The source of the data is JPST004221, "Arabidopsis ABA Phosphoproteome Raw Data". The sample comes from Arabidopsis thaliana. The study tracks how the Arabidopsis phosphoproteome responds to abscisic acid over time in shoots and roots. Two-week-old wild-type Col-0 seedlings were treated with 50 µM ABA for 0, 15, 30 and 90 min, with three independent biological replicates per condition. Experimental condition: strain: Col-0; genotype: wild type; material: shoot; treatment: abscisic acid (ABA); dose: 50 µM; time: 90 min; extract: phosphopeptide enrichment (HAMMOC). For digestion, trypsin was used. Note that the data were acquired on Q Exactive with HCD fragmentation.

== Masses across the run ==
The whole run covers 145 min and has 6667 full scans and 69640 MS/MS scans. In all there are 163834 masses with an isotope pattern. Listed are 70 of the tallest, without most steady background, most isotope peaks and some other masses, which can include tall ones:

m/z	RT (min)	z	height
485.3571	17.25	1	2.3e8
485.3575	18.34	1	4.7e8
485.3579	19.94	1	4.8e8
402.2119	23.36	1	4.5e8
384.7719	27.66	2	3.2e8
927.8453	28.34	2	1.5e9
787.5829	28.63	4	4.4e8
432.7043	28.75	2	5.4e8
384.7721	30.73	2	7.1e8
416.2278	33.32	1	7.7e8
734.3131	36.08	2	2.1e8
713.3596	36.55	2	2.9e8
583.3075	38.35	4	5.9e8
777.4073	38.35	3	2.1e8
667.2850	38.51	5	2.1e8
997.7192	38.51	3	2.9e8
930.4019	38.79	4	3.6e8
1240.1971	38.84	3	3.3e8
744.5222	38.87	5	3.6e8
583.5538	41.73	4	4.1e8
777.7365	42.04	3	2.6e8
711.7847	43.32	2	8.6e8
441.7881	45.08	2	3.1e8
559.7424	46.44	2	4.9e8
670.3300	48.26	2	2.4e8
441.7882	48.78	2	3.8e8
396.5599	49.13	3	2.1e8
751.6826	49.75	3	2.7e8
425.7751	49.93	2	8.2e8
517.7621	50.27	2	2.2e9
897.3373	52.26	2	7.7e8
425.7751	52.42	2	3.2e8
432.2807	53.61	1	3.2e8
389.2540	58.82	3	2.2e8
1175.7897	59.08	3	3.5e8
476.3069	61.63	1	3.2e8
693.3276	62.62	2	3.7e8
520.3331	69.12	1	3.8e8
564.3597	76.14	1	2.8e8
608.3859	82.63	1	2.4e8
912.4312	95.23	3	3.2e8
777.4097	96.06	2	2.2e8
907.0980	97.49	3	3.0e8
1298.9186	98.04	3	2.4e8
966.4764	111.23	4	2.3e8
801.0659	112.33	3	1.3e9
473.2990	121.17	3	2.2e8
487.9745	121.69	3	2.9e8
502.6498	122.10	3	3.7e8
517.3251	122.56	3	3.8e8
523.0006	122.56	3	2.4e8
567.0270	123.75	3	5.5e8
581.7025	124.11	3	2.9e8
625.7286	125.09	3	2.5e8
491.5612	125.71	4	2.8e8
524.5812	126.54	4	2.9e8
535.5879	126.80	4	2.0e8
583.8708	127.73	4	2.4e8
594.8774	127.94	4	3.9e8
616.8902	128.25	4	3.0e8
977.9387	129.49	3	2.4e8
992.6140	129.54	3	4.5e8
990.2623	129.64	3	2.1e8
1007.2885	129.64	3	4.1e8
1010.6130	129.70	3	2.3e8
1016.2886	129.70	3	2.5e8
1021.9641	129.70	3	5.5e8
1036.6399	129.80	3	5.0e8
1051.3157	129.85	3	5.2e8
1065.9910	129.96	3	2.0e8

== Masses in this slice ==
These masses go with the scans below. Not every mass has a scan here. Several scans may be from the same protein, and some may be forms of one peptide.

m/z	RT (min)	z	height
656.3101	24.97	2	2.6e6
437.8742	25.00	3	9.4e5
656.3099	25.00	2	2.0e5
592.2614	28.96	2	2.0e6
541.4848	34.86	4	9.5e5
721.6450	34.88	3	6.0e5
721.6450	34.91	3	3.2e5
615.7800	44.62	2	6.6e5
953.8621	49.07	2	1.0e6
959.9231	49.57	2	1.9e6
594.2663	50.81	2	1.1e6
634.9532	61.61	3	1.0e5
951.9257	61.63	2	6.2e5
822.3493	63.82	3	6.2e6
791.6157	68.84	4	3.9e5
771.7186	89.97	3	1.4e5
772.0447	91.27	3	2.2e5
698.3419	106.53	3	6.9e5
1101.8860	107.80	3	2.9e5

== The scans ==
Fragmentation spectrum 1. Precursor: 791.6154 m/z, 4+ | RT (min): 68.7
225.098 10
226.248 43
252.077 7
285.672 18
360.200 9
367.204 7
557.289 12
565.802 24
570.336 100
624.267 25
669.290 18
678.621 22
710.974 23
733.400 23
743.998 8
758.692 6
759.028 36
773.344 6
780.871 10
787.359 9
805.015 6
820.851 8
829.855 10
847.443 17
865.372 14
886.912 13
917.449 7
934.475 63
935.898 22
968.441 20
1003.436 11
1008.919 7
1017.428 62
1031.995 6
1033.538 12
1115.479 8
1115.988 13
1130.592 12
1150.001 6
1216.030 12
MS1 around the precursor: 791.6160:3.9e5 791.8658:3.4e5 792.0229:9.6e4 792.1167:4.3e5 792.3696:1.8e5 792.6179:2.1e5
Candidate peptides:
1. SHIS(ph)NVGRPNDHYTPDYPVSNYPLGQR | weak, 60%
2. SHISNVGRPNDHYT(ph)PDYPVSNYPLGQR | very weak, 20%
3. S(ph)HISNVGRPNDHYTPDYPVSNYPLGQR | very weak, 5%
Same sequence; the site is what is uncertain.
From: Protein kinase domain-containing protein (At5g57610, A0A178UE09)
Annotation (top candidate): 225.098 b(2)+ | 285.672 y(5)++ | 360.200 y(3)+ | 367.204 y(6)++ | 557.289 y(10)-NH3++ | 565.802 y(10)++ | 570.336 y(5)+ | 624.267 b(16)+++ | 678.621 b(17)+++ | 710.974 b(18)+++ | 733.400 y(6)+ | 743.998 b(19)+++ | 780.871 b(14)-H3PO4++ | 787.359 prec-NH3++++ | 820.851 b(14)-H2O++ | 829.855 b(14)++ | 847.443 y(7)+ | 865.372 b(22)+++ | 886.912 b(16)-H3PO4++ | 917.449 y(8)-NH3+ | 934.475 y(8)+ | 935.898 b(16)++ | 968.441 b(17)-H3PO4++ | 1008.919 b(17)-NH3++ | 1017.428 b(17)++ | 1033.538 y(9)+ | 1130.592 y(10)+ | 1150.001 b(20)-H2O++ | 1216.030 b(21)++

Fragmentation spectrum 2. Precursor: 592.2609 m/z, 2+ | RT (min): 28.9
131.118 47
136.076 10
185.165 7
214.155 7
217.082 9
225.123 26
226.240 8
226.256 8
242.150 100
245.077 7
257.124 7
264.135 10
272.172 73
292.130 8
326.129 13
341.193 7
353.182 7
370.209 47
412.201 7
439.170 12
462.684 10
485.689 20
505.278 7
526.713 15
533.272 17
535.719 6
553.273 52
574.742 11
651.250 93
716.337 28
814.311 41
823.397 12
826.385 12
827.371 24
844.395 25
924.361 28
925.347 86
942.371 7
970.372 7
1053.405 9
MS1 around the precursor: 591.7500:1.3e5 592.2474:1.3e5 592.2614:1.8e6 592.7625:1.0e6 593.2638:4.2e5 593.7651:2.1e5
Candidate peptides:
1. LQQYPDS(ph)PR | very strong, 99%
From: Protein kinase domain-containing protein (At5g57610, A0A178UE09)
Annotation: 136.076 imm Y | 214.155 a(2)+ | 225.123 b(2)-NH3+ | 242.150 b(2)+ | 257.124 int(QQ) | 264.135 int(QY-CO) | 272.172 y(2)+ | 292.130 int(QY) | 326.129 y(5)++ | 341.193 y(3)-H3PO4+ | 353.182 b(3)-NH3+ | 370.209 b(3)+ | 439.170 y(3)+ | 462.684 y(7)-H2O++ | 505.278 a(4)+ | 526.713 y(8)-H2O++ | 533.272 b(4)+ | 535.719 y(8)++ | 553.273 y(5)-H3PO4+ | 651.250 y(5)+ | 716.337 y(6)-H3PO4+ | 814.311 y(6)+ | 844.395 y(7)-H3PO4+ | 924.361 y(7)-H2O+ | 925.347 y(7)-NH3+ | 942.371 y(7)+ | 1053.405 y(8)-NH3+

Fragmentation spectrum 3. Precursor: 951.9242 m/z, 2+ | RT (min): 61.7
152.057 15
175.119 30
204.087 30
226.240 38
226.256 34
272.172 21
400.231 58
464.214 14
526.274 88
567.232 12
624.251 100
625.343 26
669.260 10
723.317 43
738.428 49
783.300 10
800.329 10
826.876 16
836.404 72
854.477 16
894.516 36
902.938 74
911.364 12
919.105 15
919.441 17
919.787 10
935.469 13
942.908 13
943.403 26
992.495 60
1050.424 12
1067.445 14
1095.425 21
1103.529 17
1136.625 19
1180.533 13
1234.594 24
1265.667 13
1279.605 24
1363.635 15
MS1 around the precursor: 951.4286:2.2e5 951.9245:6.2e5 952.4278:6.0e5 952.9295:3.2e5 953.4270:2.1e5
Candidate peptides:
1. YSTGMENQGVLVGS(ph)PQR | very strong, 99%
From: Protein kinase domain-containing protein (At5g57610, A0A178UE09)
Annotation: 175.119 y(1)+ | 400.231 y(3)+ | 526.274 y(5)-H3PO4+ | 567.232 y(4)+ | 624.251 y(5)+ | 625.343 y(6)-H3PO4+ | 669.260 b(6)+ | 723.317 y(6)+ | 738.428 y(7)-H3PO4+ | 783.300 b(7)+ | 826.876 y(15)++ | 836.404 y(7)+ | 894.516 y(9)-H3PO4+ | 902.938 prec-H3PO4++ | 911.364 b(8)+ | 935.469 y(8)+ | 942.908 prec-H2O++ | 943.403 prec-NH3++ | 992.495 y(9)+ | 1050.424 b(10)-NH3+ | 1067.445 b(10)+ | 1103.529 y(10)-NH3+ | 1136.625 y(11)-H3PO4+ | 1180.533 b(11)+ | 1234.594 y(11)+ | 1265.667 y(12)-H3PO4+ | 1279.605 b(12)+ | 1363.635 y(12)+

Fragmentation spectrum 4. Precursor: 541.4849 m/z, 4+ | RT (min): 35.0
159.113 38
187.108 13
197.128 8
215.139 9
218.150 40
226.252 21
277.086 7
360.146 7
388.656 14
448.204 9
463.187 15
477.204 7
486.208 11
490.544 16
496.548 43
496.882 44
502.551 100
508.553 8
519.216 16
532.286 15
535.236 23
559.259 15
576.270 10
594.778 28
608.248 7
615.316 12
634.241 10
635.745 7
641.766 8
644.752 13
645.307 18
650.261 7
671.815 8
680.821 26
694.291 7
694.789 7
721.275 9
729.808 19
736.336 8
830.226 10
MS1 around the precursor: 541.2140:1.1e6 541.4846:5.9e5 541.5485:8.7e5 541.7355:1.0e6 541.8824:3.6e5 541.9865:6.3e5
Candidate peptides:
1. SVEM(ox)LEATAS(ph)EDEEDRKK | strong, 90%
From: Protein PLASTID MOVEMENT IMPAIRED 1-RELATED 1 (PMIR1, F4K5K6)
Annotation: 159.113 a(2)+ | 187.108 b(2)+ | 463.187 b(4)+ | 519.216 int(EM(ox)LE) | 559.259 y(9)-H3PO4++ | 576.270 b(5)+ | 594.778 y(10)-H3PO4++ | 608.248 y(9)++ | 645.307 y(11)-H3PO4++ | 680.821 y(12)-H3PO4++ | 694.291 y(11)++ | 694.789 y(11)++ M+1 | 729.808 y(12)++

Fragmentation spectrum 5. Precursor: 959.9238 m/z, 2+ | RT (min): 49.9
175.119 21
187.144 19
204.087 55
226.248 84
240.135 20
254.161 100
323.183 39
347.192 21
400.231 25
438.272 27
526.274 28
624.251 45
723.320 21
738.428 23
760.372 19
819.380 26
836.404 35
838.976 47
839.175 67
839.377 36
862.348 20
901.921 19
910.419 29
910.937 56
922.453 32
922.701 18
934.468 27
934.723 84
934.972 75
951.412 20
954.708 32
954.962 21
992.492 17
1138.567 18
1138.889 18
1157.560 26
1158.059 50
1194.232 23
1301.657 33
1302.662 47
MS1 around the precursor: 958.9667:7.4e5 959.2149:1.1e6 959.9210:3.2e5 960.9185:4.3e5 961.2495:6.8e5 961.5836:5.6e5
Against scan 3, the neutral mass is about 16.00 Da heavier. Recurring here: scan 3's y(1)+, y(3)+, y(5)+, y(6)+, y(7)+ and y(9)+.
Candidate peptides:
1. YSTGM(ox)ENQGVLVGS(ph)PQR | strong, 90%
From: Protein kinase domain-containing protein (At5g57610, A0A178UE09)
Annotation: 175.119 y(1)+ | 400.231 y(3)+ | 526.274 y(5)-H3PO4+ | 624.251 y(5)+ | 723.320 y(6)+ | 738.428 y(7)-H3PO4+ | 819.380 y(7)-NH3+ | 836.404 y(7)+ | 910.937 prec-H3PO4++ | 951.412 prec-NH3++ | 992.492 y(9)+

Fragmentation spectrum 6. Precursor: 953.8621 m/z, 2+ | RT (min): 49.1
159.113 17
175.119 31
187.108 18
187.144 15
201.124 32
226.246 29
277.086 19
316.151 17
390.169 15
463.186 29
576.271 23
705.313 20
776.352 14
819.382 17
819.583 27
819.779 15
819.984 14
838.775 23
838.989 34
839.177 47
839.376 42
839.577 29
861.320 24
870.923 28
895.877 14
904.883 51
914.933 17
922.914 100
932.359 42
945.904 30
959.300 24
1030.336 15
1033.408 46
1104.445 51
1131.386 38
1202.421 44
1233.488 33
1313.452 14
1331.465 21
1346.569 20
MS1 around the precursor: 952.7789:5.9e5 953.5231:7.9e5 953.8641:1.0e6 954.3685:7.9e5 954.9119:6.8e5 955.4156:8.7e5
Relative to scan 4, the neutral mass is about 256.20 Da lighter. Shared peaks include that scan's b(2)+, b(4)+ and b(5)+.
Candidate peptides:
1. SVEM(ox)LEATAS(ph)EDEEDR | strong, 90%
From: Protein PLASTID MOVEMENT IMPAIRED 1-RELATED 1 (PMIR1, F4K5K6)
Annotation: 159.113 a(2)+ | 175.119 y(1)+ | 187.108 b(2)+ | 277.086 int(EM(ox)) | 316.151 b(3)+ | 390.169 int(EM(ox)L) | 463.186 b(4)+ | 576.271 b(5)+ | 705.313 b(6)+ | 776.352 b(7)+ | 861.320 y(7)-H3PO4+ | 904.883 prec-H3PO4++ | 932.359 y(8)-H3PO4+ | 959.300 y(7)+ | 1030.336 y(8)+ | 1033.408 y(9)-H3PO4+ | 1104.445 y(10)-H3PO4+ | 1131.386 y(9)+ | 1202.421 y(10)+ | 1233.488 y(11)-H3PO4+ | 1313.452 y(11)-H2O+ | 1331.465 y(11)+ | 1346.569 y(12)-H3PO4+

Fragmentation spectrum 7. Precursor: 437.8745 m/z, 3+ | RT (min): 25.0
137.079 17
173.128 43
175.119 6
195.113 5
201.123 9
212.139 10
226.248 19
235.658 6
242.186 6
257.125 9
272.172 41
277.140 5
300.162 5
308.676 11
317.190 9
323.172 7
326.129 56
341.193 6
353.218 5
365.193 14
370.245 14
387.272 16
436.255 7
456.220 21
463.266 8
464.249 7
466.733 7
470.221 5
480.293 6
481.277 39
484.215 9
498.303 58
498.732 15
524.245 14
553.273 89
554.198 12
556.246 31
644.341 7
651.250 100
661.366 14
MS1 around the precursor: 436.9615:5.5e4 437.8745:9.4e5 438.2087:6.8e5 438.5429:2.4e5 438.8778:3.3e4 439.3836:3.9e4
Compared with scan 2, the neutral mass is about 128.09 Da heavier. Recurring here: that scan's y(2)+, y(5)+ and y(5)++. Shifted by that mass: scan 2's b(2)+ to 370.245 (b(3)+ here), b(3)+ to 498.303 (b(4)+ here), b(4)+ to 661.366 (b(5)+ here).
Candidate peptides:
1. KLQQYPDS(ph)PR | very strong, 99%
From: Protein kinase domain-containing protein (At5g57610, A0A178UE09)
Annotation: 175.119 y(1)+ | 242.186 b(2)+ | 257.125 int(QQ) | 272.172 y(2)+ | 277.140 y(5)-H3PO4++ | 326.129 y(5)++ | 341.193 y(3)-H3PO4+ | 353.218 b(3)-NH3+ | 370.245 b(3)+ | 456.220 y(4)-H3PO4+ | 480.293 b(4)-H2O+ | 481.277 b(4)-NH3+ | 498.303 b(4)+ | 553.273 y(5)-H3PO4+ | 554.198 y(4)+ | 644.341 b(5)-NH3+ | 651.250 y(5)+ | 661.366 b(5)+

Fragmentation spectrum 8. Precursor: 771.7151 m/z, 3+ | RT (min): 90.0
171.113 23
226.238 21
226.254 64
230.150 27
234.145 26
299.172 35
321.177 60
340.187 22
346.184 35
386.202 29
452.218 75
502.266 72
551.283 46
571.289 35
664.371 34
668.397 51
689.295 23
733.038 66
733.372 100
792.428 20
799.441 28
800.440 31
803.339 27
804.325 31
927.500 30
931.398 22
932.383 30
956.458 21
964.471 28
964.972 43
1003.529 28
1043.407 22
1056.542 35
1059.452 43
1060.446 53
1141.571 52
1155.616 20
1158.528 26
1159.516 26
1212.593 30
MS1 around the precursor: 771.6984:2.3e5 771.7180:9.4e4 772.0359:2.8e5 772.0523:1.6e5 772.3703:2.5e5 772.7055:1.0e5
Candidate peptides:
1. AVQSPGFLNQLVQQNNNDGNR | very strong, 99%
From: Heat stress transcription factor A-1b (HSFA1B, O81821)
Annotation: 171.113 b(2)+ | 299.172 b(3)+ | 346.184 y(3)+ | 386.202 b(4)+ | 689.295 y(6)+ | 803.339 y(7)+ | 931.398 y(8)+ | 964.471 y(17)++ | 964.972 y(17)++ M+1 | 1059.452 y(9)+ | 1060.446 y(9)+ M+1 | 1155.616 b(11)+ | 1158.528 y(10)+

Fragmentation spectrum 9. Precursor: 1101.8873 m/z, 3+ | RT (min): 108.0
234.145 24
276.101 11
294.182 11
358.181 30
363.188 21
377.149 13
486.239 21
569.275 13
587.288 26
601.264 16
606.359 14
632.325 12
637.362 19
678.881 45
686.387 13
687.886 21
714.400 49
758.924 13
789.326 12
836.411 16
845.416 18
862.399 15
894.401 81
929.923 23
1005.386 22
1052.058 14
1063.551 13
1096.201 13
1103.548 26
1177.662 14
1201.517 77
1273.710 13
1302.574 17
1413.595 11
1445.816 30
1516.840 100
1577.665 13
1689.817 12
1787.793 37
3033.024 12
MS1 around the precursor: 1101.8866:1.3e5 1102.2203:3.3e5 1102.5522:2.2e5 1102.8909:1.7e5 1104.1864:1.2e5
Candidate peptides:
1. EPLPGPLLQTNLTAAPIM(ox)QTPVM(ox)QTS(ph)VESK | moderate, 65%
2. EPLPGPLLQTNLTAAPIM(ox)QTPVM(ox)QT(ph)SVESK | very weak, 25%
Same sequence; the site is what is uncertain.
From: Protein kinase domain-containing protein (At5g57610, A0A178UE09)
Annotation (top candidate): 234.145 y(2)+ | 276.101 int(M(ox)Q) | 358.181 int(PIM(ox)) | 363.188 y(3)+ | 377.149 int(M(ox)QT) | 486.239 int(PIM(ox)Q) | 587.288 int(PIM(ox)QT) | 601.264 y(10)++ | 606.359 int(PGPLLQ) | 632.325 y(6)-H3PO4+ | 686.387 b(7)-H2O+ | 789.326 y(13)++ | 845.416 y(15)-H3PO4++ | 862.399 y(15)-CH4SO++ | 894.401 y(15)++ | 929.923 y(16)++ | 1005.386 y(8)+ | 1096.201 prec-NH3+++ | 1103.548 y(10)-H3PO4+ | 1201.517 y(10)+ | 1273.710 b(12)+ | 1302.574 y(11)+ | 1413.595 y(12)-NH3+ | 1445.816 b(14)+ | 1516.840 b(15)+ | 1577.665 y(13)+ | 1689.817 y(15)-H3PO4+ | 1787.793 y(15)+

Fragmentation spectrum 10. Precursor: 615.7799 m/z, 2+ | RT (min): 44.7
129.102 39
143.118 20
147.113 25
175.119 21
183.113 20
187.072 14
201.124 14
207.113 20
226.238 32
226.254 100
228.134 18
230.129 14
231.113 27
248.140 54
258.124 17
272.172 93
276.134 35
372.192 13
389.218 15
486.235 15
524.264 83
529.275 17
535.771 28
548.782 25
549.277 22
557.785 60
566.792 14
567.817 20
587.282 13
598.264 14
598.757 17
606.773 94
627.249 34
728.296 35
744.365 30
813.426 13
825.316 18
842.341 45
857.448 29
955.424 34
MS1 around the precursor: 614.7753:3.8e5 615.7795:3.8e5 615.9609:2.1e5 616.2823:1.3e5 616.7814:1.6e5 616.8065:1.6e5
Candidate peptides:
1. QFLNTSTS(ph)PR | strong, 90%
2. QFLNTS(ph)TSPR | very weak, 5%
Same sequence; the site is what is uncertain.
From: Heat stress transcription factor A-1b (HSFA1B, O81821)
Annotation (top candidate): 175.119 y(1)+ | 228.134 int(LN) | 248.140 a(2)+ | 258.124 b(2)-H2O+ | 272.172 y(2)+ | 276.134 b(2)+ | 372.192 b(3)-NH3+ | 389.218 b(3)+ | 486.235 b(4)-NH3+ | 529.275 y(5)-H3PO4+ | 566.792 prec-H3PO4++ | 587.282 b(5)-NH3+ | 606.773 prec-H2O++ | 627.249 y(5)+ | 728.296 y(6)+ | 744.365 y(7)-H3PO4+ | 825.316 y(7)-NH3+ | 842.341 y(7)+ | 857.448 y(8)-H3PO4+ | 955.424 y(8)+

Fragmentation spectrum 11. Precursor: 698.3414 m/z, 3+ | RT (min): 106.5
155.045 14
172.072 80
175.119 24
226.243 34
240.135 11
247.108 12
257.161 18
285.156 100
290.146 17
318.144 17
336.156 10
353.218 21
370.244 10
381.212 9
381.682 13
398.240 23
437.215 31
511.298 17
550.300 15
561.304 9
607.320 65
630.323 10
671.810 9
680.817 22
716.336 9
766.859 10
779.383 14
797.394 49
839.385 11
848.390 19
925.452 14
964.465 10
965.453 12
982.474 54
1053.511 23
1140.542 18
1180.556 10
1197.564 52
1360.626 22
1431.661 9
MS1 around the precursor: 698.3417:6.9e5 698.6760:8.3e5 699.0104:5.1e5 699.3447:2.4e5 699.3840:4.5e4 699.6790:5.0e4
Candidate peptides:
1. GNLLYTAYGSAGQW(kyn)GLFDR | strong, 90%
From: Thylakoid lumenal 29 kDa protein, chloroplastic (TL29, P82281)
Annotation: 155.045 b(2)-NH3+ | 172.072 b(2)+ | 175.119 y(1)+ | 257.161 a(3)+ | 285.156 b(3)+ | 290.146 y(2)+ | 318.144 int(YTA-H2O) | 336.156 int(YTA) | 370.244 a(4)+ | 381.212 b(4)-NH3+ | 398.240 b(4)+ | 437.215 y(3)+ | 550.300 y(4)+ | 561.304 b(5)+ | 607.320 y(5)+ | 671.810 y(12)-H2O++ | 680.817 y(12)++ | 716.336 y(13)++ | 766.859 y(14)++ | 779.383 y(6)-H2O+ | 797.394 y(6)+ | 839.385 y(15)-H2O++ | 848.390 y(15)++ | 925.452 y(7)+ | 964.465 y(8)-H2O+ | 965.453 y(8)-NH3+ | 982.474 y(8)+ | 1053.511 y(9)+ | 1140.542 y(10)+ | 1197.564 y(11)+ | 1360.626 y(12)+ | 1431.661 y(13)+

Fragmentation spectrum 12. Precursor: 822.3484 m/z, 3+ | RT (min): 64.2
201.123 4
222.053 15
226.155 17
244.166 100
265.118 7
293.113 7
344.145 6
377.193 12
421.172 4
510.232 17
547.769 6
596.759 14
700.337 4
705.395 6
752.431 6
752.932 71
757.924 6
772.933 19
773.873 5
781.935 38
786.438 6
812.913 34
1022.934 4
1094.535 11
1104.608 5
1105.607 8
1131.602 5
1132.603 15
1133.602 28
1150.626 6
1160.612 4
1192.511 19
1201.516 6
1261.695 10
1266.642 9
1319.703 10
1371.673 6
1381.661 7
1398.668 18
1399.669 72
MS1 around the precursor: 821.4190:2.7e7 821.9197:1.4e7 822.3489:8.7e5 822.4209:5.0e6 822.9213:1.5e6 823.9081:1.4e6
Candidate peptides:
1. YEQSDSEFSTVPLTSSNS(ph)NHR | very weak, 20%
2. YEQSDSEFSTVPLTS(ph)SNSNHR | very weak, 15%
3. YEQSDSEFSTVPLTSS(ph)NSNHR | very weak, 15%
4. YEQSDSEFSTVPLT(ph)SSNSNHR | very weak, 5%
Same sequence; the site is what is uncertain.
From: Golgin candidate 4 (GC4, Q8VYU6), if the peptide is right
Annotation (top candidate): 265.118 a(2)+ | 293.113 b(2)+ | 421.172 b(3)+ | 547.769 y(10)-H3PO4++ | 596.759 y(10)++ | 1022.934 y(18)++ | 1094.535 y(10)-H3PO4+ | 1192.511 y(10)+

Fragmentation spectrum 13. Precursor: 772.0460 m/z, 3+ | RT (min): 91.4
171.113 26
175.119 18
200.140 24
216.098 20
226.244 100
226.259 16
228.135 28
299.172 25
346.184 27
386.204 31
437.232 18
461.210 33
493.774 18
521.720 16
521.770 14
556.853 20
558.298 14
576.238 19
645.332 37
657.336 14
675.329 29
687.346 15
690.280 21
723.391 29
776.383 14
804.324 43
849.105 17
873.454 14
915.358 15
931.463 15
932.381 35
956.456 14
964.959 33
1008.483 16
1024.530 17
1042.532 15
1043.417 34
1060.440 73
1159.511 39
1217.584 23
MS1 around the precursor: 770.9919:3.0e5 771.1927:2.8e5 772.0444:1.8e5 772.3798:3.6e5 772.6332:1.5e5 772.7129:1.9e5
Relative to scan 8, this peptide measures about 0.99 Da heavier. The peaks in common include scan 8's b(2)+, b(3)+, b(4)+ and y(3)+. Shifted by that mass: that scan's y(6)+ to 690.280, y(7)+ to 804.324, y(8)+ to 932.381, y(9)+ to 1060.440, y(10)+ to 1159.511.
Candidate peptides:
1. AVQSPGFLNQLVQQNNN(deam)DGNR | strong, 95%
From: Heat stress transcription factor A-1b (HSFA1B, O81821)
Annotation: 171.113 b(2)+ | 175.119 y(1)+ | 200.140 int(VQ-CO) | 216.098 int(QS) | 228.135 int(VQ) | 299.172 b(3)+ | 346.184 y(3)+ | 386.204 b(4)+ | 461.210 y(4)+ | 521.720 y(9)-H2O++ | 576.238 y(5)+ | 657.336 int(PGFLNQ) | 687.346 b(7)+ | 690.280 y(6)+ | 804.324 y(7)+ | 915.358 y(8)-NH3+ | 932.381 y(8)+ | 956.456 y(17)-NH3++ | 964.959 y(17)++ | 1008.483 y(18)++ | 1024.530 b(10)-H2O+ | 1042.532 b(10)+ | 1043.417 y(9)-NH3+ | 1060.440 y(9)+ | 1159.511 y(10)+

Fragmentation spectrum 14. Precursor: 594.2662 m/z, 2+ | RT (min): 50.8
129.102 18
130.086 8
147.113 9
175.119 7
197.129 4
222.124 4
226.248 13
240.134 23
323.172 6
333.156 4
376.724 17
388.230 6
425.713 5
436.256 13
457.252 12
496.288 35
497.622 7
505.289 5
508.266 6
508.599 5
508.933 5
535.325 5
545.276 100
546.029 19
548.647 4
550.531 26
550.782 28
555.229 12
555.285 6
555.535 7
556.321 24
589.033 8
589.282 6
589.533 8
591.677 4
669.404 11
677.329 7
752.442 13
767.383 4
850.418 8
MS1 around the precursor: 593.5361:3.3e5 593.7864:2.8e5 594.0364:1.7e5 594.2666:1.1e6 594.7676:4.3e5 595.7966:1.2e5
Candidate peptides:
1. (pyro)-QKT(ph)LVS(ph)GGVR | very strong, 99%
From: Protein kinase domain-containing protein (At5g57610, A0A178UE09)
Annotation: 175.119 y(1)+ | 222.124 b(2)-H2O+ | 240.134 b(2)+ | 323.172 b(3)-H3PO4+ | 388.230 y(4)+ | 425.713 y(8)-H3PO4++ | 436.256 b(4)-H3PO4+ | 457.252 y(5)-H3PO4+ | 535.325 b(5)-H3PO4+ | 545.276 prec-H3PO4++ | 555.229 y(5)+ | 556.321 y(6)-H3PO4+ | 669.404 y(7)-H3PO4+ | 767.383 y(7)+ | 850.418 y(8)-H3PO4+

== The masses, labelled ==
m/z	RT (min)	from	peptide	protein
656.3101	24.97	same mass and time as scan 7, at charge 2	KLQQYPDS(ph)PR	Protein kinase domain-containing protein (A0A178UE09)
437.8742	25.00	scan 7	KLQQYPDS(ph)PR	Protein kinase domain-containing protein (A0A178UE09)
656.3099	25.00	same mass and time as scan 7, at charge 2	KLQQYPDS(ph)PR	Protein kinase domain-containing protein (A0A178UE09)
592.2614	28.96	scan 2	LQQYPDS(ph)PR	Protein kinase domain-containing protein (A0A178UE09)
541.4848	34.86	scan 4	SVEM(ox)LEATAS(ph)EDEEDRKK	PMIR1
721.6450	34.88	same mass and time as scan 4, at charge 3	SVEM(ox)LEATAS(ph)EDEEDRKK	PMIR1
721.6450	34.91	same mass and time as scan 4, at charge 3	SVEM(ox)LEATAS(ph)EDEEDRKK	PMIR1
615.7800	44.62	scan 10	QFLNTSTS(ph)PR (site uncertain)	HSFA1B
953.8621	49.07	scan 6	SVEM(ox)LEATAS(ph)EDEEDR	PMIR1
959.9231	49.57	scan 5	YSTGM(ox)ENQGVLVGS(ph)PQR	Protein kinase domain-containing protein (A0A178UE09)
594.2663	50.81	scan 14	(pyro)-QKT(ph)LVS(ph)GGVR	Protein kinase domain-containing protein (A0A178UE09)
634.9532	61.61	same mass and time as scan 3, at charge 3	YSTGMENQGVLVGS(ph)PQR	Protein kinase domain-containing protein (A0A178UE09)
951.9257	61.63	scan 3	YSTGMENQGVLVGS(ph)PQR	Protein kinase domain-containing protein (A0A178UE09)
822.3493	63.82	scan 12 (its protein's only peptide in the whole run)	YEQSDSEFSTVPLTSSNS(ph)NHR (only a guess)	GC4, if the peptide is right (rests on one peptide)
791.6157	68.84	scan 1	SHIS(ph)NVGRPNDHYTPDYPVSNYPLGQR (site uncertain)	Protein kinase domain-containing protein (A0A178UE09)
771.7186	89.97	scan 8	AVQSPGFLNQLVQQNNNDGNR	HSFA1B
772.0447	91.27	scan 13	AVQSPGFLNQLVQQNNN(deam)DGNR	HSFA1B
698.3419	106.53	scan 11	GNLLYTAYGSAGQW(kyn)GLFDR	TL29
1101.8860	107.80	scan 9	EPLPGPLLQTNLTAAPIM(ox)QTPVM(ox)QTS(ph)VESK (site uncertain)	Protein kinase domain-containing protein (A0A178UE09)

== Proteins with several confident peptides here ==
- Scans 1, 2, 3, 5, 7, 9 and 14: 6 peptides of Protein kinase domain-containing protein (At5g57610, A0A178UE09). These scans cover residues 162-171, 420-446, 544-560, 608-637 and 940-949 of its 1054 residues.
- Scans 4 and 6: 2 peptides of Protein PLASTID MOVEMENT IMPAIRED 1-RELATED 1 (PMIR1, F4K5K6). These scans cover residues 510-527 of its 1164 residues.
- Scans 8, 10 and 13: 2 peptides of Heat stress transcription factor A-1b (HSFA1B, O81821). These scans cover residues 203-223 and 271-280 of its 481 residues.